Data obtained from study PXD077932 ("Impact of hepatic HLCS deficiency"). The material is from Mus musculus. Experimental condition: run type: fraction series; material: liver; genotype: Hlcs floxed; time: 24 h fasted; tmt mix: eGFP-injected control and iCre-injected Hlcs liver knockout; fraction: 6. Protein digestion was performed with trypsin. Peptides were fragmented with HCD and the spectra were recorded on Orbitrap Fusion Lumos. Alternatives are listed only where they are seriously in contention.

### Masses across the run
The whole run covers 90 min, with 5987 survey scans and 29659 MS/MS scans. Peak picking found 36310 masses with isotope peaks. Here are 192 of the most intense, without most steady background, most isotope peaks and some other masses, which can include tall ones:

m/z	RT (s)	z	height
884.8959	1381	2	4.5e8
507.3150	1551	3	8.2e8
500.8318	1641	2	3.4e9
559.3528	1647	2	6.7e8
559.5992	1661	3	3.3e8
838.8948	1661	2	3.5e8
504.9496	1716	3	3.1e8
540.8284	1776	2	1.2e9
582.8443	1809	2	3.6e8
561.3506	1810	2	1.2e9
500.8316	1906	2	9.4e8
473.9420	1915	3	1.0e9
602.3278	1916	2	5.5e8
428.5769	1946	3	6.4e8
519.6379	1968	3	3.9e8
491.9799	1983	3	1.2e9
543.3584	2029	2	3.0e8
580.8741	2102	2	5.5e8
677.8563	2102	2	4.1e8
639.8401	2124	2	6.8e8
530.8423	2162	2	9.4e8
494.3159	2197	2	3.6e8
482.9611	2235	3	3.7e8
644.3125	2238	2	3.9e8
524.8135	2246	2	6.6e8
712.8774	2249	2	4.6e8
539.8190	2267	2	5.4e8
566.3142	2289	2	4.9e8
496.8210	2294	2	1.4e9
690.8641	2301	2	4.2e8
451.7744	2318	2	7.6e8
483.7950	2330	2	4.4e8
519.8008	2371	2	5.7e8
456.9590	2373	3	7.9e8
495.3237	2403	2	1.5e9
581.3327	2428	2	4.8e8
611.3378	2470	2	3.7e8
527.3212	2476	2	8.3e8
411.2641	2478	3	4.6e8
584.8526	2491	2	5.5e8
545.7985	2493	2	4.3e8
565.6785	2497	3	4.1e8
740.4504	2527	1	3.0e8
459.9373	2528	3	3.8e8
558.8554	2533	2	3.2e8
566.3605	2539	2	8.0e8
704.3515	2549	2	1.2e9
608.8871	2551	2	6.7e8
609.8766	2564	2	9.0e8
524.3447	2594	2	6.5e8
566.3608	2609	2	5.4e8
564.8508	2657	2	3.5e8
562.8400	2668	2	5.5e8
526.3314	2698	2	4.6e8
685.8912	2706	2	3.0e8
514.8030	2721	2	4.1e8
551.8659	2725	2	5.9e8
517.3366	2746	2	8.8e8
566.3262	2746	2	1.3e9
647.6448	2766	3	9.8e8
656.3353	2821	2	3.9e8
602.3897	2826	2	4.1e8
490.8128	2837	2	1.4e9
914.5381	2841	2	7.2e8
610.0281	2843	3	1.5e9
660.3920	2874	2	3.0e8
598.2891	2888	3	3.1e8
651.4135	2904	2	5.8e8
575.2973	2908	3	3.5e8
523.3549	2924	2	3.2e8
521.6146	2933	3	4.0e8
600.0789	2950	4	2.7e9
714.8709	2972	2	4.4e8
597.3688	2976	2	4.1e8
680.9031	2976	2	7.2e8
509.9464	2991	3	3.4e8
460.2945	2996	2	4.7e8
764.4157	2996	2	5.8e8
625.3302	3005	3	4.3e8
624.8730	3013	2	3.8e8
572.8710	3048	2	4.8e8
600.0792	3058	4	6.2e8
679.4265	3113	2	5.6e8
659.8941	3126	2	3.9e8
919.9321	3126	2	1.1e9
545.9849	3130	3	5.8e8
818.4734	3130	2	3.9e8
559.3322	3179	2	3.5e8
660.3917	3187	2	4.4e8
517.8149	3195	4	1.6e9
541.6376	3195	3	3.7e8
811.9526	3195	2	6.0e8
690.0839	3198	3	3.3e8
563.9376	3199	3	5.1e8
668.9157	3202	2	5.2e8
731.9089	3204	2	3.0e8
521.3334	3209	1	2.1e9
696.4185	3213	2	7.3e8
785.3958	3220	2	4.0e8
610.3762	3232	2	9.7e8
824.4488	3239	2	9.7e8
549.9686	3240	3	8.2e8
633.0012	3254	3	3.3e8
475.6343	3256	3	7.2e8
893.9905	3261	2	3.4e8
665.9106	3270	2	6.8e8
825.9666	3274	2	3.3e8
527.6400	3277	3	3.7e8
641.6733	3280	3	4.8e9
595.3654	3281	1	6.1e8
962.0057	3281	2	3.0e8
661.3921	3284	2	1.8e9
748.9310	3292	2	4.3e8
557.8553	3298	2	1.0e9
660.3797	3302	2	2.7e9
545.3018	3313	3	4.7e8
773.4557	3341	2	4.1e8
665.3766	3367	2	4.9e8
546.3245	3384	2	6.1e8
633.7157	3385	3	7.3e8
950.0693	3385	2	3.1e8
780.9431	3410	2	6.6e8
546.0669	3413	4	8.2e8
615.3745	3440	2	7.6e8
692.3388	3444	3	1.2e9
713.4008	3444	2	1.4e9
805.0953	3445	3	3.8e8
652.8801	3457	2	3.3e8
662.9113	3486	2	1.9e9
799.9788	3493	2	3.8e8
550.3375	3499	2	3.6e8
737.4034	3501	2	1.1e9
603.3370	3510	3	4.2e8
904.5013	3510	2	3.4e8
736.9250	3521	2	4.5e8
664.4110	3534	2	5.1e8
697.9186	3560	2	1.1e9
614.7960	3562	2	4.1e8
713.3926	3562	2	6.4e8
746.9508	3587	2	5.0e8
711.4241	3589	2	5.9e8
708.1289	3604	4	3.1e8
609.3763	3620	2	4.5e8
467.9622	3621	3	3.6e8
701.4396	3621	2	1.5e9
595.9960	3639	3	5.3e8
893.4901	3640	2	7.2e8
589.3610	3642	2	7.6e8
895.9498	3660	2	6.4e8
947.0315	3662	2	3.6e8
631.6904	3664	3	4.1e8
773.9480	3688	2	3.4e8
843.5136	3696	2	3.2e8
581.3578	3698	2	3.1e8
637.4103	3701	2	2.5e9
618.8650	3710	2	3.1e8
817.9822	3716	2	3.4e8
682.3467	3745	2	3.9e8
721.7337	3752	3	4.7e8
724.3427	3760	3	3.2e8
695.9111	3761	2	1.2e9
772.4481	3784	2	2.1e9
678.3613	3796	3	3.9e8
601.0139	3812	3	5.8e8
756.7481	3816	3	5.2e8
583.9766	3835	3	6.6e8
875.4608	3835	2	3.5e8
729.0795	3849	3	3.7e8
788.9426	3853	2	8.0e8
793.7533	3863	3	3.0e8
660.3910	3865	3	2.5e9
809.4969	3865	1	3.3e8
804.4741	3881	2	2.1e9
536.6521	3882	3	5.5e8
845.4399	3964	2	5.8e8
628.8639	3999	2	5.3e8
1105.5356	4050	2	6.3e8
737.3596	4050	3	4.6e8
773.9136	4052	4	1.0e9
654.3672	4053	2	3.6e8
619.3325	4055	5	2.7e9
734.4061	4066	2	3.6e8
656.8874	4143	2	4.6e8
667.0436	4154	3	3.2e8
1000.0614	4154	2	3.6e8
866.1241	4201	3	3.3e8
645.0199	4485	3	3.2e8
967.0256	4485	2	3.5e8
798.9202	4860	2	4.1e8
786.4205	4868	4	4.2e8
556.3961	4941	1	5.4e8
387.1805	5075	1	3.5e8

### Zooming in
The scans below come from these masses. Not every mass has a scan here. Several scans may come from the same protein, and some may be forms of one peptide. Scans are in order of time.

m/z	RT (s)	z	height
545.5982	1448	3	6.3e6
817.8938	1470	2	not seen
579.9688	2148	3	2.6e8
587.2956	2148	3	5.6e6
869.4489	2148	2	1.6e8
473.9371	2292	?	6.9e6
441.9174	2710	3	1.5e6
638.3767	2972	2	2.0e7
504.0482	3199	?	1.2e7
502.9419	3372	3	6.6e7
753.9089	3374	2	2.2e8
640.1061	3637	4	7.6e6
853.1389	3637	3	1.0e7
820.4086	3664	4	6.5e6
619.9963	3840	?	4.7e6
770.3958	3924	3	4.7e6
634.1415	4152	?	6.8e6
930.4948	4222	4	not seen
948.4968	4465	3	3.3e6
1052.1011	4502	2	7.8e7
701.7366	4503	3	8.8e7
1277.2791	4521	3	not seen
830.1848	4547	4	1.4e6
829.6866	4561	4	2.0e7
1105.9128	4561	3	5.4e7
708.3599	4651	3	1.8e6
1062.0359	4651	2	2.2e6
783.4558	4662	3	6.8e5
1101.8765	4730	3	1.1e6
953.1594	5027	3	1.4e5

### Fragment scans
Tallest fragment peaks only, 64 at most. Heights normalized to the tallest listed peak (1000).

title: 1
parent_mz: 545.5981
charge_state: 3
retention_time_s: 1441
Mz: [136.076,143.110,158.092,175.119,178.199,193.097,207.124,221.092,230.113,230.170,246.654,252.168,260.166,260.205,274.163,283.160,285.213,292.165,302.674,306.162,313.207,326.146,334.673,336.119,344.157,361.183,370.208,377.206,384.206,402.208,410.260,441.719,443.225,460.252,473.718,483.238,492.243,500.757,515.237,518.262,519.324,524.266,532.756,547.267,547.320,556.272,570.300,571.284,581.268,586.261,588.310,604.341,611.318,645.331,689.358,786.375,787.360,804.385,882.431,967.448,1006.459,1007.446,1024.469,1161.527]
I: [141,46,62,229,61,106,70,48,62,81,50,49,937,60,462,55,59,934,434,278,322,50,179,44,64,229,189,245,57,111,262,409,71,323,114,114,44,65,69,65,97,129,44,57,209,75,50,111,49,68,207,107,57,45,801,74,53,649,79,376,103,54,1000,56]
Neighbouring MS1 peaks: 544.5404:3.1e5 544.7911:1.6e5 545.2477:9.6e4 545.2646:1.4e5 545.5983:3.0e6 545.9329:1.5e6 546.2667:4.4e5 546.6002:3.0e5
Matches:
1. (tmt)-M(ox)PHGYDTQVGER: 99%
From: Iron-sulfur clusters transporter ABCB7, mitochondrial (Abcb7, Q61102)
Fragment matches: 136.076 is Imm-Y | 158.092 is y1-NH3 | 175.119 is y1 | 193.097 is GY-CO internal | 221.092 is GY internal | 230.113 is TQ internal | 230.170 is tag ion | 306.162 is b3++ | 334.673 is b4++ | 336.119 is GYD internal | 344.157 is y3-NH3 | 361.183 is y3 | 377.206 is b1 | 410.260 is b2-CH4SO | 443.225 is y4-NH3 | 460.252 is y4 | 473.718 is b6++ | 515.237 is b7-H2O++ | 524.266 is parent-CH4SO+++ | 547.320 is b3-CH4SO | 570.300 is y5-H2O | 571.284 is y5-NH3 | 581.268 is y10++ | 588.310 is y5 | 604.341 is b4-CH4SO | 611.318 is b3 | 689.358 is y6 | 786.375 is y7-H2O | 787.360 is y7-NH3 | 804.385 is y7 | 882.431 is b6-CH4SO | 967.448 is y8 | 1006.459 is y9-H2O | 1007.446 is y9-NH3 | 1024.469 is y9 | 1161.527 is y10

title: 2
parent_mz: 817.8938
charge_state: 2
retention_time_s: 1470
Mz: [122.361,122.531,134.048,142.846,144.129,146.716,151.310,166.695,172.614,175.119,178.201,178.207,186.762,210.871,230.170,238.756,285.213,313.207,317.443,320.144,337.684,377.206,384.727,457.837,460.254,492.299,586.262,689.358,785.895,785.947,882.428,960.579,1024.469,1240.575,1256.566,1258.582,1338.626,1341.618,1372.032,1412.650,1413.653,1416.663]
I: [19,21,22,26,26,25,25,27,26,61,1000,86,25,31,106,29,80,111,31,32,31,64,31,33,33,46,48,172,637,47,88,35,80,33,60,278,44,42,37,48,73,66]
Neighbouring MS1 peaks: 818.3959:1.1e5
The same neutral mass as scan 1, in a different charge state and at about the same time. The peaks in common include that scan's b1, y1, y4, y6 and y9.
Matches:
1. (tmt)-M(ox)PHGYDTQVGER: 90%
From: Iron-sulfur clusters transporter ABCB7, mitochondrial (Abcb7, Q61102)
Fragment matches: 175.119 is y1 | 230.170 is tag ion | 377.206 is b1 | 460.254 is y4 | 689.358 is y6 | 785.895 is parent-CH4SO++ | 882.428 is b6-CH4SO | 1024.469 is y9 | 1240.575 is y11-H2O | 1258.582 is y11

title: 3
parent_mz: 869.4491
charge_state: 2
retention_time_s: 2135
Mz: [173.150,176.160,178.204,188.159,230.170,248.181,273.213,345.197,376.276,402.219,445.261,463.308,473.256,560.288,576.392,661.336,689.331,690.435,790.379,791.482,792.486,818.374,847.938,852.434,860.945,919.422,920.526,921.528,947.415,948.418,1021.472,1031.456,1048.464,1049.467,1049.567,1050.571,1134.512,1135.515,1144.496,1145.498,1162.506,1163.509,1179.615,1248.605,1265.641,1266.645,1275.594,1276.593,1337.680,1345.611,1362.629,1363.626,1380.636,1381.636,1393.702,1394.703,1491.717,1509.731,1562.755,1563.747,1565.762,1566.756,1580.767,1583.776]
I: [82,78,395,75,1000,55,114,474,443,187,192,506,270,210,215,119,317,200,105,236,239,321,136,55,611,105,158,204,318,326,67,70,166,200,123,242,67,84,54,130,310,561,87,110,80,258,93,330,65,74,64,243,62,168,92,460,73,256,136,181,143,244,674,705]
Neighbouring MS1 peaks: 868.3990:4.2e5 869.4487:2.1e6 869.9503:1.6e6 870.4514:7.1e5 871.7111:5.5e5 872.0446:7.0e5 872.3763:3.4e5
Matches:
1. (tmt)-DGASEEETNLSK(tmt): 99%
From: Carboxylesterase 1D (Ces1d, Q8VCT4)
Fragment matches: 230.170 is tag ion | 345.197 is b1 | 376.276 is y1 | 402.219 is b2 | 445.261 is a3 | 463.308 is y2 | 473.256 is b3 | 560.288 is b4 | 576.392 is y3 | 661.336 is a5 | 689.331 is b5 | 690.435 is y4 | 790.379 is a6 | 791.482 is y5 | 792.486 is y5 M+1 | 818.374 is b6 | 919.422 is a7 | 920.526 is y6 | 947.415 is b7 | 948.418 is b7 M+1 | 1048.464 is b8 | 1049.467 is b8 M+1 | 1049.567 is y7 | 1134.512 is a9 | 1135.515 is a9 M+1 | 1144.496 is b9-H2O | 1162.506 is b9 | 1248.605 is y9-NH3 | 1265.641 is y9 | 1275.594 is b10 | 1362.629 is b11 | 1393.702 is y11

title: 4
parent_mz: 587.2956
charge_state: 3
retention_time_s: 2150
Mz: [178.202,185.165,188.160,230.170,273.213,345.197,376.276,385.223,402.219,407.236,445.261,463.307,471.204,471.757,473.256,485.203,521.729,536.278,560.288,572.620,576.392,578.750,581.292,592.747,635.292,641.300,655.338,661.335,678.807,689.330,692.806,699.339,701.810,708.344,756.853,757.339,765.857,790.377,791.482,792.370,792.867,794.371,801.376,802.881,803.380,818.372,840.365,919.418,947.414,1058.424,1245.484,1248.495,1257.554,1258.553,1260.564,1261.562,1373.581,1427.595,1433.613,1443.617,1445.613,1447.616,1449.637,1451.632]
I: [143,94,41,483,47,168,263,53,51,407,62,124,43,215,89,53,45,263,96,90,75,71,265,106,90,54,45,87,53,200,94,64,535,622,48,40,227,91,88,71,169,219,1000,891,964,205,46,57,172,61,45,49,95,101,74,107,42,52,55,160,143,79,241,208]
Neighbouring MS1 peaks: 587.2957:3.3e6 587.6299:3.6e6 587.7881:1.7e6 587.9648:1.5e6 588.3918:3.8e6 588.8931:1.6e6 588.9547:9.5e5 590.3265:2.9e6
Matches: not identified

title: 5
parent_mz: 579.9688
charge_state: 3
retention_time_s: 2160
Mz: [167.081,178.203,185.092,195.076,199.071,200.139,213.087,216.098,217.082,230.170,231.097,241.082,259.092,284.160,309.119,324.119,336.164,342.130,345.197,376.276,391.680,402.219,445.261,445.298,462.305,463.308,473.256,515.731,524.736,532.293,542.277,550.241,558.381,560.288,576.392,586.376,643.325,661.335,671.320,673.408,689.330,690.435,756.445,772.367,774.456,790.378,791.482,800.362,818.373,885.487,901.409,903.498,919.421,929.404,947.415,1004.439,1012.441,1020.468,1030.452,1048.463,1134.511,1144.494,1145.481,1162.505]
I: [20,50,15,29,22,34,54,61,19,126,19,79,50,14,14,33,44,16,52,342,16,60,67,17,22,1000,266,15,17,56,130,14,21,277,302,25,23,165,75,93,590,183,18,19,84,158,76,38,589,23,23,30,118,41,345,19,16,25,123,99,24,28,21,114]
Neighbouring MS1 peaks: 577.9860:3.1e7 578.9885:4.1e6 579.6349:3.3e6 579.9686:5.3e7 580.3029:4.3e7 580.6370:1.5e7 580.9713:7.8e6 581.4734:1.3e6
Same neutral mass as scan 3, in a different charge state and at about the same time. Recurring here: scan 3's b7, b8, b9, y1, y2, y3, y4 and y5.
Matches:
1. (tmt)-DGASEEETNLSK(tmt): 99%
From: Carboxylesterase 1D (Ces1d, Q8VCT4)
Fragment matches: 199.071 is SE-H2O internal | 213.087 is ET-H2O internal | 216.098 is TN internal | 217.082 is SE internal | 230.170 is tag ion | 231.097 is ET internal | 241.082 is EE-H2O internal | 259.092 is EE internal | 345.197 is b1 | 376.276 is y1 | 402.219 is b2 | 445.261 is a3 | 445.298 is y2-H2O | 463.308 is y2 | 473.256 is b3 | 532.293 is a4 | 542.277 is b4-H2O | 558.381 is y3-H2O | 560.288 is b4 | 576.392 is y3 | 661.335 is a5 | 671.320 is b5-H2O | 673.408 is y4-NH3 | 689.330 is b5 | 690.435 is y4 | 774.456 is y5-NH3 | 790.378 is a6 | 791.482 is y5 | 800.362 is b6-H2O | 818.373 is b6 | 903.498 is y6-NH3 | 919.421 is a7 | 929.404 is b7-H2O | 947.415 is b7 | 1020.468 is a8 | 1030.452 is b8-H2O | 1048.463 is b8 | 1134.511 is a9 | 1144.494 is b9-H2O | 1145.481 is b9-NH3 | 1162.505 is b9

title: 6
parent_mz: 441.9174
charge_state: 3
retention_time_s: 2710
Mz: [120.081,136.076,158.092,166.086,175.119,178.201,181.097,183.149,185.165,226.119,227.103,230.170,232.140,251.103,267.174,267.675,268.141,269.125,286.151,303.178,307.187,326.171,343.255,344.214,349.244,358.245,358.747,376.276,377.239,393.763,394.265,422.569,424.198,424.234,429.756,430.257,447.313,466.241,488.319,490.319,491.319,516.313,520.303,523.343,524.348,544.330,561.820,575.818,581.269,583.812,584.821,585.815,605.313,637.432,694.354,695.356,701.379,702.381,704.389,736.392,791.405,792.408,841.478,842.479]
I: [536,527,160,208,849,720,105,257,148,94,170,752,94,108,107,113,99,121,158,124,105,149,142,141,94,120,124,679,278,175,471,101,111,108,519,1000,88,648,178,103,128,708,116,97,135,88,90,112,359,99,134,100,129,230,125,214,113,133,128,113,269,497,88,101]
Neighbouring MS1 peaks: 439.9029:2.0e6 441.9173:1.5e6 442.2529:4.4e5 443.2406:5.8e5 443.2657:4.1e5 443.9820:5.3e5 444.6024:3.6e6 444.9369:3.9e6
Matches:
1. (tmt)-FRPLDYQR: 99%
From: Thiamine-triphosphatase (Thtpa, Q8JZL3)
Fragment matches: 120.081 is Imm-F | 136.076 is Imm-Y | 158.092 is y1-NH3 | 175.119 is y1 | 230.170 is tag ion | 267.174 is b2++ | 286.151 is y2-NH3 | 303.178 is y2 | 307.187 is b3-NH3++ | 326.171 is PLD internal | 349.244 is a1 | 377.239 is b1 | 429.756 is b5++ | 466.241 is y3 | 516.313 is b2-NH3 | 581.269 is y4 | 694.354 is y5 | 791.405 is y6 | 841.478 is b5-NH3

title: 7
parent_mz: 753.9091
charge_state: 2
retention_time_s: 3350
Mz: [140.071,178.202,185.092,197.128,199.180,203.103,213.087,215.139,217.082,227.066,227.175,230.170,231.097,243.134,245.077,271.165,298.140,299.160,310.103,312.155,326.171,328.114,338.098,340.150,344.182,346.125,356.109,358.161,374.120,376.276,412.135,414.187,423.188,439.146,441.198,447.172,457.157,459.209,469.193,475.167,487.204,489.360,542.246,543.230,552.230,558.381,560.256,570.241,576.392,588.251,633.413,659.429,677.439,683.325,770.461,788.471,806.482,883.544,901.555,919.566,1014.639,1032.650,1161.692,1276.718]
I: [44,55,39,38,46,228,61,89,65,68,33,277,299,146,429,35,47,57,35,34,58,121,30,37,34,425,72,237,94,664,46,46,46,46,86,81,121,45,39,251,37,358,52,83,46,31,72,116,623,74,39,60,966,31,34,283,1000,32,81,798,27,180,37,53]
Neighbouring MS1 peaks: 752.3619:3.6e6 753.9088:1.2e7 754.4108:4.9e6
Matches:
1. TEDELLETSLK(tmt): 99%
From: Carboxylesterase 1D (Ces1d, Q8VCT4)
Fragment matches: 199.180 is LL-CO internal | 203.103 is a2 | 213.087 is b2-H2O | 215.139 is EL-CO internal | 217.082 is ED-CO internal | 227.066 is ED-H2O internal | 227.175 is LL internal | 230.170 is tag ion | 231.097 is b2 | 243.134 is EL internal | 245.077 is ED internal | 326.171 is LET-H2O internal | 328.114 is b3-H2O | 340.150 is DEL-H2O internal | 344.182 is LET internal | 346.125 is b3 | 356.109 is EDE-H2O internal | 358.161 is DEL internal | 374.120 is EDE internal | 376.276 is y1 | 447.172 is a4 | 457.157 is b4-H2O | 475.167 is b4 | 487.204 is EDEL internal | 489.360 is y2 | 558.381 is y3-H2O | 560.256 is a5 | 570.241 is b5-H2O | 576.392 is y3 | 588.251 is b5 | 659.429 is y4-H2O | 677.439 is y4 | 683.325 is b6-H2O | 788.471 is y5-H2O | 806.482 is y5 | 901.555 is y6-H2O | 919.566 is y6 | 1014.639 is y7-H2O | 1032.650 is y7 | 1161.692 is y8 | 1276.718 is y9

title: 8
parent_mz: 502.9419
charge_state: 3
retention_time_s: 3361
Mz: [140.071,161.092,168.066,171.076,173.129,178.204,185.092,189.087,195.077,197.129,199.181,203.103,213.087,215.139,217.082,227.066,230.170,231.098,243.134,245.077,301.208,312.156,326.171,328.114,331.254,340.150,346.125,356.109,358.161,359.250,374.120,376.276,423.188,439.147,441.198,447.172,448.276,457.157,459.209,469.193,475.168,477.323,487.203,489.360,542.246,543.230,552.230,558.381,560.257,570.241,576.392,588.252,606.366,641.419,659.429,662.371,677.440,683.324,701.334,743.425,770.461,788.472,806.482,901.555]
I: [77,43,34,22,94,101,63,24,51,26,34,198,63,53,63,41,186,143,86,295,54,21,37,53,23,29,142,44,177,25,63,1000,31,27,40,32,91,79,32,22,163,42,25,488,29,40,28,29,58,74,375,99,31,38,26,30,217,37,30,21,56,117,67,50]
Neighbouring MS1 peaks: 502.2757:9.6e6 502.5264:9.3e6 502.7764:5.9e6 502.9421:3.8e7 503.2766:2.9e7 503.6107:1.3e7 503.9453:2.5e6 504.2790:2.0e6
Same neutral mass as scan 7, at another charge and at about the same time. Recurring here: scan 7's b3, b4, b5, y1, y2, y3, y4 and y5.
Matches:
1. TEDELLETSLK(tmt): 99%
From: Carboxylesterase 1D (Ces1d, Q8VCT4)
Fragment matches: 161.092 is TS-CO internal | 171.076 is TS-H2O internal | 189.087 is TS internal | 203.103 is a2 | 213.087 is b2-H2O | 215.139 is EL-CO internal | 217.082 is ED-CO internal | 227.066 is ED-H2O internal | 230.170 is tag ion | 231.098 is b2 | 243.134 is EL internal | 245.077 is ED internal | 328.114 is b3-H2O | 340.150 is DEL-H2O internal | 346.125 is b3 | 356.109 is EDE-H2O internal | 358.161 is DEL internal | 359.250 is y1-NH3 | 374.120 is EDE internal | 376.276 is y1 | 447.172 is a4 | 457.157 is b4-H2O | 475.168 is b4 | 487.203 is EDEL internal | 489.360 is y2 | 558.381 is y3-H2O | 560.257 is a5 | 570.241 is b5-H2O | 576.392 is y3 | 588.252 is b5 | 659.429 is y4-H2O | 677.440 is y4 | 683.324 is b6-H2O | 701.334 is b6 | 788.472 is y5-H2O | 806.482 is y5 | 901.555 is y6-H2O

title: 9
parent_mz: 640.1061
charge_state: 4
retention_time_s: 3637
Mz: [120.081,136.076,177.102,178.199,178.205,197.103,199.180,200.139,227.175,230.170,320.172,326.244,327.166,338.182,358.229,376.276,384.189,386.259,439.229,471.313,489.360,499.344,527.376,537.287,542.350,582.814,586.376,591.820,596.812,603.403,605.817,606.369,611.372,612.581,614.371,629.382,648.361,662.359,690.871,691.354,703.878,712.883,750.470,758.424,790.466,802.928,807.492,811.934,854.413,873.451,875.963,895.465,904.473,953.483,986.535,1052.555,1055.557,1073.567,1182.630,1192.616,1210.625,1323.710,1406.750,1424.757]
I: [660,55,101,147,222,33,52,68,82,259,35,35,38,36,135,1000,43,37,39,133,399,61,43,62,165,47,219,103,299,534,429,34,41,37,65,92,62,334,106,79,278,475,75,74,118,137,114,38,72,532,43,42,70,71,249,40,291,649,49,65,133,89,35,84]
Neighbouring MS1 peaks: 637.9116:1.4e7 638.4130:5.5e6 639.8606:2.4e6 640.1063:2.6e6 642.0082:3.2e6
Matches:
1. (tmt)-QLASEDISHITPTQGFNIK(tmt): 99%
From: ADP-ribosylation factor-like protein 3 (Arl3, Q9WUL7)
Fragment matches: 120.081 is Imm-F | 230.170 is tag ion | 320.172 is ISH-H2O internal | 327.166 is PTQ internal | 338.182 is ISH internal | 358.229 is b1 | 376.276 is y1 | 384.189 is PTQG internal | 439.229 is SHIT internal | 471.313 is b2 | 489.360 is y2 | 542.350 is b3 | 586.376 is y3-NH3 | 596.812 is b9-H2O++ | 603.403 is y3 | 605.817 is b9++ | 611.372 is b4-H2O | 629.382 is b4 | 662.359 is b10++ | 703.878 is b11-H2O++ | 712.883 is b11++ | 750.470 is y4 | 758.424 is b5 | 790.466 is y5-NH3 | 802.928 is b13-H2O++ | 807.492 is y5 | 811.934 is b13++ | 873.451 is b6 | 875.963 is b14++ | 895.465 is b15-H2O++ | 904.473 is b15++ | 986.535 is b7 | 1055.557 is b8-H2O | 1073.567 is b8 | 1182.630 is a9 | 1192.616 is b9-H2O | 1210.625 is b9 | 1323.710 is b10 | 1406.750 is b11-H2O | 1424.757 is b11

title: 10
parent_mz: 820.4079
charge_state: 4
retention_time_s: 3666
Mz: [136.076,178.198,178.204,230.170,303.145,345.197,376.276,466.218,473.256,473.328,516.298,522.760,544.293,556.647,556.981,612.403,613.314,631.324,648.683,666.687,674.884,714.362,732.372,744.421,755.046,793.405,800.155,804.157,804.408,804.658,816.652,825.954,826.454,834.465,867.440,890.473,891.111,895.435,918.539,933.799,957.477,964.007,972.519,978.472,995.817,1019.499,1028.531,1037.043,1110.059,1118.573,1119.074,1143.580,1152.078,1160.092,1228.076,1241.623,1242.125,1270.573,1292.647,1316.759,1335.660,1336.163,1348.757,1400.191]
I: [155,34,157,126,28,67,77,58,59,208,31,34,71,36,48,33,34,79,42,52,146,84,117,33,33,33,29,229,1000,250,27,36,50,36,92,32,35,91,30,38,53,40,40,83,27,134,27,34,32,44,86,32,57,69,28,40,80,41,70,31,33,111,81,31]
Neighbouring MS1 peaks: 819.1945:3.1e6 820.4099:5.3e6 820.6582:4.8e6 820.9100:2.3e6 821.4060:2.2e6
Matches:
1. (tmt)-DAGASTYM(ox)YEFEYRPSFVSAMRPK(tmt) as its M+1 isotope: 99%
From: Carboxylesterase 1D (Ces1d, Q8VCT4)
Fragment matches: 136.076 is Imm-Y | 230.170 is tag ion | 345.197 is b1 | 376.276 is y1 | 473.256 is b3 | 473.328 is y2 | 516.298 is a4 | 544.293 is b4 | 556.647 is y12+++ | 556.981 is y12+++ M+1 | 612.403 is y3-NH3 | 613.314 is b5-H2O | 631.324 is b5 | 648.683 is y14+++ | 674.884 is y10++ | 714.362 is b6-H2O | 732.372 is b6 | 744.421 is y11-NH3++ | 804.157 is parent-CH4SO++++ | 804.408 is parent-CH4SO++++ M+1 | 804.658 is parent-CH4SO++++ M+2 | 825.954 is y12-NH3++ | 826.454 is y12-NH3++ M+1 | 834.465 is y12++ | 867.440 is a7 | 890.473 is y13-NH3++ | 895.435 is b7 | 918.539 is y6 | 964.007 is y14-NH3++ | 972.519 is y14++ | 978.472 is y23+++ | 1028.531 is y15-NH3++ | 1037.043 is y15++ | 1110.059 is y16-NH3++ | 1118.573 is y16++ | 1119.074 is y16++ M+1 | 1270.573 is b10-CH4SO | 1348.757 is y10

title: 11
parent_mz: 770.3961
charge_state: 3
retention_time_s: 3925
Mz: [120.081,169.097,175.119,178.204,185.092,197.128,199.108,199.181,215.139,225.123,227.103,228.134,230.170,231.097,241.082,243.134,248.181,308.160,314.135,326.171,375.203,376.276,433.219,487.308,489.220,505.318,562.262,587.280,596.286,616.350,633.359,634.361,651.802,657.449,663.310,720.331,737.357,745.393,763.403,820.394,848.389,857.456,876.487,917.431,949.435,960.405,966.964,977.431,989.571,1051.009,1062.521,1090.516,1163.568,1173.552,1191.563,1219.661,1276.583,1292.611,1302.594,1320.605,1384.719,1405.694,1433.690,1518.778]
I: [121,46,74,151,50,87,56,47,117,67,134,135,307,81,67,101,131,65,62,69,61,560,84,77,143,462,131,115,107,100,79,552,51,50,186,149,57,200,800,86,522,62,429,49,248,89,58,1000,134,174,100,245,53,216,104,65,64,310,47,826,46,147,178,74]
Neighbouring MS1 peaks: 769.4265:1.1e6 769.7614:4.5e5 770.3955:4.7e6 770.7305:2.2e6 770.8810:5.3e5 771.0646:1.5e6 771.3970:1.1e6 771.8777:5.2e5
Matches:
1. RFEETGQELTELLEEEK(tmt): 99%
From: ADP-ribosylation factor-like protein 3 (Arl3, Q9WUL7)
Fragment matches: 120.081 is Imm-F | 197.128 is LT-H2O internal | 215.139 is LT internal | 225.123 is EL-H2O internal | 230.170 is tag ion | 231.097 is ET internal | 243.134 is EL internal | 376.276 is y1 | 433.219 is b3 | 487.308 is y2-H2O | 489.220 is b8++ | 505.318 is y2 | 562.262 is b4 | 587.280 is b10-H2O++ | 596.286 is b10++ | 616.350 is y3-H2O | 634.361 is y3 | 651.802 is b11-H2O++ | 663.310 is b5 | 720.331 is b6 | 745.393 is y4-H2O | 763.403 is y4 | 820.394 is a7 | 848.389 is b7 | 876.487 is y5 | 949.435 is a8 | 960.405 is b8-NH3 | 977.431 is b8 | 989.571 is y6 | 1062.521 is a9 | 1090.516 is b9 | 1163.568 is a10 | 1173.552 is b10-H2O | 1191.563 is b10 | 1219.661 is y8 | 1292.611 is a11 | 1302.594 is b11-H2O | 1320.605 is b11 | 1405.694 is a12 | 1433.690 is b12

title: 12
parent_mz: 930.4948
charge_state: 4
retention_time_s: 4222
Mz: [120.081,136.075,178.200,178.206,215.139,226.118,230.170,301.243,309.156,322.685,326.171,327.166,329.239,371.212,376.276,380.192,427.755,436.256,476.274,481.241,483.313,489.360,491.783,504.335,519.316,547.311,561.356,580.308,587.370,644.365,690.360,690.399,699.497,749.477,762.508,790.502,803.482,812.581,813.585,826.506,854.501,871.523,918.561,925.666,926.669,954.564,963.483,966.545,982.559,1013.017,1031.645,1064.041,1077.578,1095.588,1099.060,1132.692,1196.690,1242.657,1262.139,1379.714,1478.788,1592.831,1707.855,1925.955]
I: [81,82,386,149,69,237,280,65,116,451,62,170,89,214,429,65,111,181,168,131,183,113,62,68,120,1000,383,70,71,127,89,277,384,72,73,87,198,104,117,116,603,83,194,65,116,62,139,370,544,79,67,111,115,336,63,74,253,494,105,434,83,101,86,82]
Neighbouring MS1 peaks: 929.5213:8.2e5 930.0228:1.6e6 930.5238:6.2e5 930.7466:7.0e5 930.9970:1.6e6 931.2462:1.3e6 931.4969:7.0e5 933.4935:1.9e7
Matches:
1. (tmt)-VM(ox)APPLQITPQTATVAFDNVHFEYIEGQK(tmt): 99%
From: Iron-sulfur clusters transporter ABCB7, mitochondrial (Abcb7, Q61102)
Fragment matches: 120.081 is Imm-F | 136.075 is Imm-Y | 215.139 is IT internal | 226.118 is PQ internal | 230.170 is tag ion | 301.243 is a1 | 309.156 is TPQ-H2O internal | 327.166 is TPQ internal | 329.239 is b1 | 376.276 is y1 | 436.256 is PPLQ internal | 476.274 is b2 | 483.313 is b3-CH4SO | 504.335 is y2 | 519.316 is a3 | 547.311 is b3 | 561.356 is y3 | 644.365 is b4 | 690.360 is y9++ | 690.399 is y4 | 790.502 is b6-CH4SO | 803.482 is y5 | 826.506 is a6 | 854.501 is b6 | 918.561 is b7-CH4SO | 954.564 is a7 | 963.483 is y14++ | 966.545 is y6 | 982.559 is b7 | 1013.017 is y15++ | 1031.645 is b8-CH4SO | 1077.578 is y7-H2O | 1095.588 is y7 | 1099.060 is y17++ | 1132.692 is b9-CH4SO | 1196.690 is b9 | 1242.657 is y8 | 1262.139 is y20++ | 1379.714 is y9 | 1478.788 is y10 | 1592.831 is y11 | 1707.855 is y12 | 1925.955 is y14

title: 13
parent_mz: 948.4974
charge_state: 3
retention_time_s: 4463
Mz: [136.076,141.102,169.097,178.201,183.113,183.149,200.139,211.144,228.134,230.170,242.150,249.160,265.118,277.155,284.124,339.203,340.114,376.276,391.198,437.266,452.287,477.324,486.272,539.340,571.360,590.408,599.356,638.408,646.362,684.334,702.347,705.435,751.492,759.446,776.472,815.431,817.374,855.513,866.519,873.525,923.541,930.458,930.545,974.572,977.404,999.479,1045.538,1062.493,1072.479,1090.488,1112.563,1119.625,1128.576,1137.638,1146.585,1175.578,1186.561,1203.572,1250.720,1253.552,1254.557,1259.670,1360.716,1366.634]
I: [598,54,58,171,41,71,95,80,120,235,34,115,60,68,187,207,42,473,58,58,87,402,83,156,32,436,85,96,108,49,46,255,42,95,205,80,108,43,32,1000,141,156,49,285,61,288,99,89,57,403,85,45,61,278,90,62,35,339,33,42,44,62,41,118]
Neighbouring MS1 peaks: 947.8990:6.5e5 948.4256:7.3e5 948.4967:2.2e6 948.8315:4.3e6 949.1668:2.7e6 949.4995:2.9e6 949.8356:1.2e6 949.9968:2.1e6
Matches:
1. IPLQFSEDC(cam)LYLNIYTPADLTK(tmt): 98%
From: Carboxylesterase 1D (Ces1d, Q8VCT4) (or a close relative)
Fragment matches: 136.076 is Imm-Y | 141.102 is PA-CO internal | 169.097 is PA internal | 183.149 is a2 | 200.139 is LN-CO internal | 211.144 is b2 | 228.134 is LN internal | 230.170 is tag ion | 242.150 is LQ internal | 249.160 is LY-CO internal | 265.118 is YT internal | 277.155 is LY internal | 284.124 is PAD internal | 339.203 is PLQ internal | 376.276 is y1 | 391.198 is YLN internal | 437.266 is y6++ | 452.287 is b4 | 477.324 is y2 | 486.272 is PLQF internal | 571.360 is a5 | 590.408 is y3 | 599.356 is b5 | 702.347 is PLQFSE internal | 705.435 is y4 | 759.446 is y5-NH3 | 776.472 is y5 | 815.431 is b7 | 855.513 is y6-H2O | 873.525 is y6 | 930.458 is b8 | 974.572 is y7 | 1062.493 is a9 | 1072.479 is b9-H2O | 1090.488 is b9 | 1119.625 is y8-H2O | 1137.638 is y8 | 1175.578 is a10 | 1203.572 is b10 | 1250.720 is y9 | 1366.634 is b11

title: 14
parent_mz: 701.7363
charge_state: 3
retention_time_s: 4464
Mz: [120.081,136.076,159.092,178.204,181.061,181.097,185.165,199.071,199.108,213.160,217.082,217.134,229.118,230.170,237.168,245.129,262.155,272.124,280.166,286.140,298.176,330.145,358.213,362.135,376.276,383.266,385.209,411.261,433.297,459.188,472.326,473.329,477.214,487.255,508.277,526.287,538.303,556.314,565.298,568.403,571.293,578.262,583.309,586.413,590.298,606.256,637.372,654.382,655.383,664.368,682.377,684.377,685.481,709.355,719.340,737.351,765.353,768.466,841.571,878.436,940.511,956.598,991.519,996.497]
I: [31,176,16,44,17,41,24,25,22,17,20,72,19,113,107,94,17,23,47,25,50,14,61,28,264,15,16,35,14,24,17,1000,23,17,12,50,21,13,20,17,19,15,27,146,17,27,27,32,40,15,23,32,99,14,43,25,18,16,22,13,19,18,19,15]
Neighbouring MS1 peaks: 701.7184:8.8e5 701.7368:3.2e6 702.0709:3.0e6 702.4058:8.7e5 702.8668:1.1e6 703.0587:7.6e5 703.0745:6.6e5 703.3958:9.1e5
Matches:
1. ESYPFLPTVIDGVVLPK(tmt): 99%
From: Carboxylesterase 1D (Ces1d, Q8VCT4)
Fragment matches: 120.081 is Imm-F | 136.076 is Imm-Y | 181.097 is PT-H2O internal | 185.165 is VI-CO internal | 199.071 is b2-H2O | 199.108 is PT internal | 213.160 is VI internal | 217.082 is b2 | 217.134 is PF-CO internal | 229.118 is ID internal | 230.170 is tag ion | 237.168 is y2++ | 245.129 is PF internal | 272.124 is DGV internal | 280.166 is PTV-H2O internal | 286.140 is IDG internal | 298.176 is PTV internal | 358.213 is PFL internal | 362.135 is b3-H2O | 376.276 is y1 | 385.209 is VIDG internal | 411.261 is LPTV internal | 459.188 is b4-H2O | 473.329 is y2 | 526.287 is PTVID internal | 556.314 is PFLPT internal | 568.403 is y3-H2O | 583.309 is PTVIDG internal | 586.413 is y3 | 606.256 is b5-H2O | 655.383 is PFLPTV internal | 685.481 is y4 | 709.355 is a6 | 719.340 is b6-H2O | 737.351 is b6 | 841.571 is y6 | 956.598 is y7

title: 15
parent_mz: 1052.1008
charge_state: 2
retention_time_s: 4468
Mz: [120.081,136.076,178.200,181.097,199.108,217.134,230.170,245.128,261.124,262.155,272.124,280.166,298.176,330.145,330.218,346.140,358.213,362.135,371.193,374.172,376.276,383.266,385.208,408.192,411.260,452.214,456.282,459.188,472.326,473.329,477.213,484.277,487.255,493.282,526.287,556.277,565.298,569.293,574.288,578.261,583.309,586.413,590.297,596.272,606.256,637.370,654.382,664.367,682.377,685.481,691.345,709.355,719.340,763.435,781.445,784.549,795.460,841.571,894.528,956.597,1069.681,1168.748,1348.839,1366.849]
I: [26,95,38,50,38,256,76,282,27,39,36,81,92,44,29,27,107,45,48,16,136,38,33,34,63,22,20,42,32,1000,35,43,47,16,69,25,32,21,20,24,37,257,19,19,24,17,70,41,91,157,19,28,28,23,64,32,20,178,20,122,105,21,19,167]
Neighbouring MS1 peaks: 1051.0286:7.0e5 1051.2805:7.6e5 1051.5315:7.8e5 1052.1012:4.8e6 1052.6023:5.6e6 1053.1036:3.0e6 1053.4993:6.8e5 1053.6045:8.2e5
Same neutral mass as scan 14, in a different charge state and at about the same time. The peaks in common include scan 14's y1, y2, y3, y4, y6 and y7.
Matches:
1. ESYPFLPTVIDGVVLPK(tmt): 99%
From: Carboxylesterase 1D (Ces1d, Q8VCT4)
Fragment matches: 120.081 is Imm-F | 136.076 is Imm-Y | 181.097 is PT-H2O internal | 199.108 is PT internal | 217.134 is PF-CO internal | 230.170 is tag ion | 245.128 is PF internal | 261.124 is YP internal | 272.124 is DGV internal | 280.166 is PTV-H2O internal | 298.176 is PTV internal | 358.213 is PFL internal | 362.135 is b3-H2O | 371.193 is DGVV internal | 376.276 is y1 | 385.208 is VIDG internal | 408.192 is YPF internal | 411.260 is LPTV internal | 459.188 is b4-H2O | 473.329 is y2 | 526.287 is PTVID internal | 583.309 is PTVIDG internal | 586.413 is y3 | 606.256 is b5-H2O | 685.481 is y4 | 719.340 is b6-H2O | 784.549 is y5 | 841.571 is y6 | 956.597 is y7 | 1069.681 is y8 | 1168.748 is y9 | 1348.839 is y11-H2O | 1366.849 is y11

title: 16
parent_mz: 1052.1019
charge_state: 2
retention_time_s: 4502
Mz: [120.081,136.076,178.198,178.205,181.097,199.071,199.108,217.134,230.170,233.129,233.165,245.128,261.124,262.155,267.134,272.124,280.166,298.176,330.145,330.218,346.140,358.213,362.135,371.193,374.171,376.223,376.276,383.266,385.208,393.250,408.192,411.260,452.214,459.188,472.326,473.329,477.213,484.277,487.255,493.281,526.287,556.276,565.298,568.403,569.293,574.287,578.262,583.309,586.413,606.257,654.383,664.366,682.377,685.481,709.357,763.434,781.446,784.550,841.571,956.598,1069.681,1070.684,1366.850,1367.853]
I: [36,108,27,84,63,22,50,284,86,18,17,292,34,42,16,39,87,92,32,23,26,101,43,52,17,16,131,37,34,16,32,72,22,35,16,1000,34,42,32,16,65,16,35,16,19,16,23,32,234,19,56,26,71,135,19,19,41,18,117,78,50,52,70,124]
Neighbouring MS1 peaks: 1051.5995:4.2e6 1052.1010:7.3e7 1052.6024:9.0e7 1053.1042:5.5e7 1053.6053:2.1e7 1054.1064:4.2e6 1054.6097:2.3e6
Same neutral mass as scan 14, in a different charge state. The peaks in common include scan 14's y1, y2, y3, y4, y6 and y7.
Matches:
1. ESYPFLPTVIDGVVLPK(tmt): 99%
From: Carboxylesterase 1D (Ces1d, Q8VCT4)
Fragment matches: 120.081 is Imm-F | 136.076 is Imm-Y | 181.097 is PT-H2O internal | 199.071 is b2-H2O | 199.108 is PT internal | 217.134 is PF-CO internal | 230.170 is tag ion | 233.129 is YP-CO internal | 245.128 is PF internal | 261.124 is YP internal | 272.124 is DGV internal | 280.166 is PTV-H2O internal | 298.176 is PTV internal | 358.213 is PFL internal | 362.135 is b3-H2O | 371.193 is DGVV internal | 376.276 is y1 | 385.208 is VIDG internal | 408.192 is YPF internal | 411.260 is LPTV internal | 459.188 is b4-H2O | 473.329 is y2 | 526.287 is PTVID internal | 568.403 is y3-H2O | 583.309 is PTVIDG internal | 586.413 is y3 | 606.257 is b5-H2O | 685.481 is y4 | 784.550 is y5 | 841.571 is y6 | 956.598 is y7 | 1069.681 is y8 | 1070.684 is y8 M+1 | 1366.850 is y11

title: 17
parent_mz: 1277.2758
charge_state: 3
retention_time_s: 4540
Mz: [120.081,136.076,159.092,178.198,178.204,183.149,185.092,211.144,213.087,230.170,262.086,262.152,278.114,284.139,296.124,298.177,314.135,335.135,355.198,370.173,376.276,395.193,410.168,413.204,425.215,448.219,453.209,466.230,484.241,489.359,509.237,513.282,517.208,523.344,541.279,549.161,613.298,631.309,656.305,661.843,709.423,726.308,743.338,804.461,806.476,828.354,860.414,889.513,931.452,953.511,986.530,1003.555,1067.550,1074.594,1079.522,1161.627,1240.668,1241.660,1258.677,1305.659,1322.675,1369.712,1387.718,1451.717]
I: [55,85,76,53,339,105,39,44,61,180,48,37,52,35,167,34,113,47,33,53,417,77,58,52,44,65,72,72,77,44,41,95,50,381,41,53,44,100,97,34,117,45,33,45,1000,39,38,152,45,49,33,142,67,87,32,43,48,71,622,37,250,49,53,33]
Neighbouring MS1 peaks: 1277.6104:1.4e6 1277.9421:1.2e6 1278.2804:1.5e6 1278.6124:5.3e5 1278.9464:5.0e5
Matches: unidentified

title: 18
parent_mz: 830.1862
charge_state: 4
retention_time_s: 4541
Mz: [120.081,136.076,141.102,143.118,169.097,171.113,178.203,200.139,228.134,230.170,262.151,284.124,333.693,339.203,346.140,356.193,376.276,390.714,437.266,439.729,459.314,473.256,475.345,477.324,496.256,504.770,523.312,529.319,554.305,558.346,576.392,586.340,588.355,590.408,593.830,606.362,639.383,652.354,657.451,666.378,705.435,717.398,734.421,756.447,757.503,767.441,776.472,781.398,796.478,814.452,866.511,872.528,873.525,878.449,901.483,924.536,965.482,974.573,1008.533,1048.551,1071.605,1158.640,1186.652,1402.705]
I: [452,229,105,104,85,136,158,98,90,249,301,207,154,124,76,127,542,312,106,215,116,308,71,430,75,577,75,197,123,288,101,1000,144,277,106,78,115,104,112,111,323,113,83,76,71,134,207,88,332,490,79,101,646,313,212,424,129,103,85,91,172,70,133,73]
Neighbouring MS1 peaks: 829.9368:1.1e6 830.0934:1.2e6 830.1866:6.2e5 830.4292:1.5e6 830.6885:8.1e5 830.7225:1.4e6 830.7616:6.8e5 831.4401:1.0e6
Matches:
1. (tmt)-ENIPLQFSEDC(cam)LYLNIYTPADLTK(tmt) as its M+2 isotope: 90%
2. (tmt)-ENIPLQFSEDC(cam)LYLN(deam)IYTPADLTK(tmt) as its M+1 isotope: 10%
Either deamidation, or the instrument picked a heavier isotope.
From: Carboxylesterase 1D (Ces1d, Q8VCT4)
Fragment matches, taking the likeliest candidate: 120.081 is Imm-F | 136.076 is Imm-Y | 141.102 is PA-CO internal | 169.097 is PA internal | 200.139 is NI-CO internal | 228.134 is NI internal | 230.170 is tag ion | 284.124 is PAD internal | 339.203 is PLQ internal | 376.276 is y1 | 437.266 is y6++ | 459.314 is y2-H2O | 473.256 is b2 | 477.324 is y2 | 558.346 is a3 | 586.340 is b3 | 590.408 is y3 | 705.435 is y4 | 776.472 is y5 | 796.478 is b5 | 873.525 is y6 | 924.536 is b6 | 974.573 is y7 | 1071.605 is b7 | 1158.640 is b8 | 1402.705 is b10

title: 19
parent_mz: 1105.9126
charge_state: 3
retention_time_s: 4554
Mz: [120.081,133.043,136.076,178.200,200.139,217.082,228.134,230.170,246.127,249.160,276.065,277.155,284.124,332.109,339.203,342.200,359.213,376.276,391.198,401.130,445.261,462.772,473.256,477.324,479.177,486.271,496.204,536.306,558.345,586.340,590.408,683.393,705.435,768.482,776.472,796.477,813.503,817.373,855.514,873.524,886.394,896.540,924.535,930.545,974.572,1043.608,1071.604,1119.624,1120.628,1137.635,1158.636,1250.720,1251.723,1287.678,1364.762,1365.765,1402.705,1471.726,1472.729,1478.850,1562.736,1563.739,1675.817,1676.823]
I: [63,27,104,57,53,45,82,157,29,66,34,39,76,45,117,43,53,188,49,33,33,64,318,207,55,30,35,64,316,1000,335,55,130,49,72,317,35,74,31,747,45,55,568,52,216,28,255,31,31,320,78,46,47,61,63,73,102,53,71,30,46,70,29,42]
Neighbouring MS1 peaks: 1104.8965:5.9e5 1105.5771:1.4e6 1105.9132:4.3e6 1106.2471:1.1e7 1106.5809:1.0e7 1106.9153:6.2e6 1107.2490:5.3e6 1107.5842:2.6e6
Against scan 13, this peptide measures about 472.25 Da heavier. Recurring here: that scan's y2, y3, y4, y5, y6, y7, y8 and y9. Moved by the same mass: that scan's b2 to 683.393 (b4 here), b4 to 924.535 (b6 here), b5 to 1071.604 (b7 here), b7 to 1287.678 (b9 here), b8 to 1402.705 (b10 here).
Matches:
1. (tmt)-ENIPLQFSEDC(cam)LYLNIYTPADLTK(tmt): 99%
From: Carboxylesterase 1D (Ces1d, Q8VCT4)
Fragment matches: 120.081 is Imm-F | 133.043 is Imm-C(cam) | 136.076 is Imm-Y | 200.139 is NI-CO internal | 217.082 is SE internal | 228.134 is NI internal | 230.170 is tag ion | 249.160 is LY-CO internal | 276.065 is DC(cam) internal | 277.155 is LY internal | 284.124 is PAD internal | 332.109 is SED internal | 339.203 is PLQ internal | 359.213 is b1 | 376.276 is y1 | 391.198 is YLN internal | 445.261 is a2 | 473.256 is b2 | 477.324 is y2 | 479.177 is FSED internal | 486.271 is PLQF internal | 558.345 is a3 | 586.340 is b3 | 590.408 is y3 | 683.393 is b4 | 705.435 is y4 | 768.482 is a5 | 776.472 is y5 | 796.477 is b5 | 855.514 is y6-H2O | 873.524 is y6 | 896.540 is a6 | 924.535 is b6 | 974.572 is y7 | 1043.608 is a7 | 1071.604 is b7 | 1119.624 is y8-H2O | 1120.628 is y8-H2O M+1 | 1137.635 is y8 | 1158.636 is b8 | 1250.720 is y9 | 1251.723 is y9 M+1 | 1287.678 is b9 | 1364.762 is y10 | 1365.765 is y10 M+1 | 1402.705 is b10 | 1562.736 is b11 | 1563.739 is b11 M+1 | 1675.817 is b12 | 1676.823 is b12 M+1

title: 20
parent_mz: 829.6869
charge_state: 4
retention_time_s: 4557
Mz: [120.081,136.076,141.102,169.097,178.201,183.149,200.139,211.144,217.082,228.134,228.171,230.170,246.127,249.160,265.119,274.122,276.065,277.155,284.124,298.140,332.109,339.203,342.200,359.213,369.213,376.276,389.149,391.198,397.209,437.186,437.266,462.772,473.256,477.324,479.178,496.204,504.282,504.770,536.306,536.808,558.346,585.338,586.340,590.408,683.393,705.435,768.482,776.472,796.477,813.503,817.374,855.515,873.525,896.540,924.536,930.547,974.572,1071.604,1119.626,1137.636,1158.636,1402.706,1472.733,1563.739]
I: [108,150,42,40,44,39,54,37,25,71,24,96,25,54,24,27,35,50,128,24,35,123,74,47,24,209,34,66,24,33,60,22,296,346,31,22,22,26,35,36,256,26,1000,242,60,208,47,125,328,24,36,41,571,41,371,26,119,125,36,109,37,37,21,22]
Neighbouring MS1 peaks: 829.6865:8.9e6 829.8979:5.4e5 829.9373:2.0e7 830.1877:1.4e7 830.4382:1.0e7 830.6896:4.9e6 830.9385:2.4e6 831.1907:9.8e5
Same neutral mass as scan 19, at another charge and at about the same time. The peaks in common include that scan's y1, y2, y3, y4, y5, y6, y7 and y8.
Matches:
1. (tmt)-ENIPLQFSEDC(cam)LYLNIYTPADLTK(tmt): 99%
From: Carboxylesterase 1D (Ces1d, Q8VCT4)
Fragment matches: 120.081 is Imm-F | 136.076 is Imm-Y | 141.102 is PA-CO internal | 169.097 is PA internal | 183.149 is IP-CO internal | 200.139 is NI-CO internal | 211.144 is IP internal | 217.082 is SE internal | 228.134 is NI internal | 230.170 is tag ion | 246.127 is C(cam)L-CO internal | 249.160 is LY-CO internal | 265.119 is YT internal | 274.122 is C(cam)L internal | 276.065 is DC(cam) internal | 277.155 is LY internal | 284.124 is PAD internal | 332.109 is SED internal | 339.203 is PLQ internal | 359.213 is b1 | 376.276 is y1 | 389.149 is DC(cam)L internal | 391.198 is YLN internal | 397.209 is PADL internal | 437.186 is C(cam)LY internal | 437.266 is y6++ | 473.256 is b2 | 477.324 is y2 | 479.178 is FSED internal | 504.282 is LYLN internal | 558.346 is a3 | 586.340 is b3 | 590.408 is y3 | 683.393 is b4 | 705.435 is y4 | 768.482 is a5 | 776.472 is y5 | 796.477 is b5 | 855.515 is y6-H2O | 873.525 is y6 | 896.540 is a6 | 924.536 is b6 | 974.572 is y7 | 1071.604 is b7 | 1119.626 is y8-H2O | 1137.636 is y8 | 1158.636 is b8 | 1402.706 is b10

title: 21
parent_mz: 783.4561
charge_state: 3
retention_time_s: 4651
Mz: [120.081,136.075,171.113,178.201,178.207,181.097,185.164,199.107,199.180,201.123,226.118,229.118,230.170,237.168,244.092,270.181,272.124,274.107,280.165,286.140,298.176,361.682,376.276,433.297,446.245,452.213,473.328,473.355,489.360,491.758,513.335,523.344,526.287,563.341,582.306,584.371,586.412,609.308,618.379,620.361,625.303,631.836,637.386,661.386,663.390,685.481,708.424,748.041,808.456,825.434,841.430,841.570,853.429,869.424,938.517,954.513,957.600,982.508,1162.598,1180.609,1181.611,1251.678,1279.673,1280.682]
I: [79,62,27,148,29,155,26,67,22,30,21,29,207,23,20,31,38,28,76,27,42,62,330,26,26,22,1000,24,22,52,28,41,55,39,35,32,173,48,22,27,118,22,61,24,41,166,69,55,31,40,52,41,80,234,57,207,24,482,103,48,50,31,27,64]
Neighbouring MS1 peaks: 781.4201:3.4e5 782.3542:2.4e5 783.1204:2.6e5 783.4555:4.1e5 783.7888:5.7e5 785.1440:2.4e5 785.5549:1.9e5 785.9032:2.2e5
Compared with scan 16, this peptide measures about 245.16 Da heavier. The peaks in common include that scan's y1, y2, y3, y4 and y6.
Matches:
1. (tmt)-ESYP(ox)FLPTVIDGVVLPK(tmt): 70%
From: Carboxylesterase 1D (Ces1d, Q8VCT4), if the peptide is right
Fragment matches: 120.081 is Imm-F | 136.075 is Imm-Y | 171.113 is PT-CO internal | 181.097 is PT-H2O internal | 199.107 is PT internal | 201.123 is TV internal | 229.118 is ID internal | 230.170 is tag ion | 237.168 is y2++ | 272.124 is DGV internal | 280.165 is PTV-H2O internal | 286.140 is IDG internal | 298.176 is PTV internal | 376.276 is y1 | 446.245 is b2 | 473.328 is y2 | 526.287 is PTVID internal | 586.412 is y3 | 609.308 is b3 | 685.481 is y4 | 841.430 is a5 | 841.570 is y6 | 869.424 is b5 | 954.513 is a6 | 982.508 is b6 | 1162.598 is b8-H2O | 1180.609 is b8 | 1181.611 is b8 M+1 | 1251.678 is a9 | 1279.673 is b9

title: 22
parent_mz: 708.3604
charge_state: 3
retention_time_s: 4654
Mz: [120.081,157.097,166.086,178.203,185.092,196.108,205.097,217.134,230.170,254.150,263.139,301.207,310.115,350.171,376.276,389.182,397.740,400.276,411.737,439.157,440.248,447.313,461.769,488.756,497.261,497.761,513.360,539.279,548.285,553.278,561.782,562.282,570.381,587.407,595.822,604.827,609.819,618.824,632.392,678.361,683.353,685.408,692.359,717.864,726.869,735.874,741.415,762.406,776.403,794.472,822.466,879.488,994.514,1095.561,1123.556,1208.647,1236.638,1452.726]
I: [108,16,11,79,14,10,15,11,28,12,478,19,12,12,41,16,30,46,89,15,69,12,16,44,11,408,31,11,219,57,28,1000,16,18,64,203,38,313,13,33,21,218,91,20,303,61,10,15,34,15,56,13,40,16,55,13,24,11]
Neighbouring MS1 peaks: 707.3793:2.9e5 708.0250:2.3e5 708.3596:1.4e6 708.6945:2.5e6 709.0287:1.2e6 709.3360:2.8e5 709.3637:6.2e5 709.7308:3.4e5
Matches:
1. (tmt)-AVIGDHGDEIFSVFGSPF: 99%
From: Carboxylesterase 1D (Ces1d, Q8VCT4)
Fragment matches: 120.081 is Imm-F | 157.097 is SP-CO internal | 166.086 is y1 | 185.092 is SP internal | 205.097 is FG internal | 230.170 is tag ion | 263.139 is y2 | 301.207 is b1 | 310.115 is GDH internal | 350.171 is y3 | 389.182 is y4-H2O | 400.276 is b2 | 411.737 is b6++ | 439.157 is HGDE internal | 440.248 is b7++ | 488.756 is b8-H2O++ | 497.761 is b8++ | 513.360 is b3 | 553.278 is b9-H2O++ | 562.282 is b9++ | 570.381 is b4 | 609.819 is b10-H2O++ | 618.824 is b10++ | 683.353 is b11-H2O++ | 685.408 is b5 | 692.359 is b11++ | 726.869 is b12-H2O++ | 735.874 is b12++ | 776.403 is b13-H2O++ | 794.472 is a6 | 822.466 is b6 | 879.488 is b7 | 994.514 is b8 | 1095.561 is a9 | 1123.556 is b9 | 1208.647 is a10 | 1236.638 is b10 | 1452.726 is b12-H2O

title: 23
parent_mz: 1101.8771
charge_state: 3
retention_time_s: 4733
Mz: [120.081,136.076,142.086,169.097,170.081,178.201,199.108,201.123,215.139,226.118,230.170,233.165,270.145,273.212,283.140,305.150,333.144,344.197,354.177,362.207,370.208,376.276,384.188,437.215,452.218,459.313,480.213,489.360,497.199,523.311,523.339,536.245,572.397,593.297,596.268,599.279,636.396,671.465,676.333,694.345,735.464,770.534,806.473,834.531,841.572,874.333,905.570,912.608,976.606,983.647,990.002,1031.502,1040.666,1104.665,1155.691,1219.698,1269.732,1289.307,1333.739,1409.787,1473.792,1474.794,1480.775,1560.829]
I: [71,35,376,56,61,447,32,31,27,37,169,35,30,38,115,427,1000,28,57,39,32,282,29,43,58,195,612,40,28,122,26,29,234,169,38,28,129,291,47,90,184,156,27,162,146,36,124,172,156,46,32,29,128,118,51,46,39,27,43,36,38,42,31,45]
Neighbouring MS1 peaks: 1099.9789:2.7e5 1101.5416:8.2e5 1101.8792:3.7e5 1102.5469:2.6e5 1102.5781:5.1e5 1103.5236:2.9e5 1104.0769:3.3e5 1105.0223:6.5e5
Matches: no peptide assigned

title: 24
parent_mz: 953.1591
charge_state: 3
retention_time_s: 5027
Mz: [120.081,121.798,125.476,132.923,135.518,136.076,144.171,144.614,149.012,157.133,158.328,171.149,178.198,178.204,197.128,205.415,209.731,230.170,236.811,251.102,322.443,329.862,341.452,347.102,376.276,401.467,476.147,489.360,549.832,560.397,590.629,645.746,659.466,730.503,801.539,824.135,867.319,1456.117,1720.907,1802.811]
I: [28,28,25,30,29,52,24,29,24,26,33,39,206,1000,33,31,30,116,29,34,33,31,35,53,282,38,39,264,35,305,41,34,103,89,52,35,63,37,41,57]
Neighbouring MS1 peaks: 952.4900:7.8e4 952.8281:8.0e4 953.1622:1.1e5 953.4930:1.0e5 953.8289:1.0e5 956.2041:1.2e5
Matches: no peptide assigned

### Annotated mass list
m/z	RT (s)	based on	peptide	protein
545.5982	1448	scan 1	(tmt)-M(ox)PHGYDTQVGER	Abcb7
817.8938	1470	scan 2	(tmt)-M(ox)PHGYDTQVGER	Abcb7
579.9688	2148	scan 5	(tmt)-DGASEEETNLSK(tmt)	Ces1d
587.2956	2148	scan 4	unlabelled	-
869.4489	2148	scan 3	(tmt)-DGASEEETNLSK(tmt)	Ces1d
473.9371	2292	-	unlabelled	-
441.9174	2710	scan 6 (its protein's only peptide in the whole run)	(tmt)-FRPLDYQR	Thtpa (rests on one peptide)
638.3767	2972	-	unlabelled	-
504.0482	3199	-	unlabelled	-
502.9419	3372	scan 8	TEDELLETSLK(tmt)	Ces1d
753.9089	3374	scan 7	TEDELLETSLK(tmt)	Ces1d
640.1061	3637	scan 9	(tmt)-QLASEDISHITPTQGFNIK(tmt)	Arl3
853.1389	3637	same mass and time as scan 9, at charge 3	(tmt)-QLASEDISHITPTQGFNIK(tmt)	Arl3
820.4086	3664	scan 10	(tmt)-DAGASTYM(ox)YEFEYRPSFVSAMRPK(tmt) as its M+1 isotope	Ces1d
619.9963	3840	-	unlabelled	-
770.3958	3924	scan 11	RFEETGQELTELLEEEK(tmt)	Arl3
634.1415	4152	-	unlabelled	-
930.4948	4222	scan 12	(tmt)-VM(ox)APPLQITPQTATVAFDNVHFEYIEGQK(tmt)	Abcb7
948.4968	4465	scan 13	IPLQFSEDC(cam)LYLNIYTPADLTK(tmt)	Ces1d (or a close relative)
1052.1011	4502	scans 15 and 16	ESYPFLPTVIDGVVLPK(tmt)	Ces1d
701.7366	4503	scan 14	ESYPFLPTVIDGVVLPK(tmt)	Ces1d
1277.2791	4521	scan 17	unlabelled	-
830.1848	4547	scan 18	(tmt)-ENIPLQFSEDC(cam)LYLNIYTPADLTK(tmt) as its M+2 isotope	Ces1d
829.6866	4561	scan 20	(tmt)-ENIPLQFSEDC(cam)LYLNIYTPADLTK(tmt)	Ces1d
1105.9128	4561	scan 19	(tmt)-ENIPLQFSEDC(cam)LYLNIYTPADLTK(tmt)	Ces1d
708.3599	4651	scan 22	(tmt)-AVIGDHGDEIFSVFGSPF	Ces1d
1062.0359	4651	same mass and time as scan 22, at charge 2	(tmt)-AVIGDHGDEIFSVFGSPF	Ces1d
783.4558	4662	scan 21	(tmt)-ESYP(ox)FLPTVIDGVVLPK(tmt) (uncertain)	Ces1d, if the peptide is right
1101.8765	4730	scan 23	unlabelled	-
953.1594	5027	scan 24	unlabelled	-

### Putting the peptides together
- Scans 1, 2 and 12: 2 peptides of Iron-sulfur clusters transporter ABCB7, mitochondrial (Abcb7, Q61102). These scans cover residues 458-486 and 594-605 of its 752 residues.
- Scans 3, 5, 7, 8, 10, 13, 14, 15, 16, 18, 19, 20 and 22: 7 peptides of Carboxylesterase 1D (Ces1d, Q8VCT4). These scans cover residues 106-129, 289-299, 313-329, 437-478 and 481-492 of its 565 residues. 1 of the peptides could also come from a close relative. Scan 21 may belong here too.
- Scans 9 and 11: 2 peptides of ADP-ribosylation factor-like protein 3 (Arl3, Q9WUL7). These scans cover residues 36-54 and 99-115 of its 182 residues.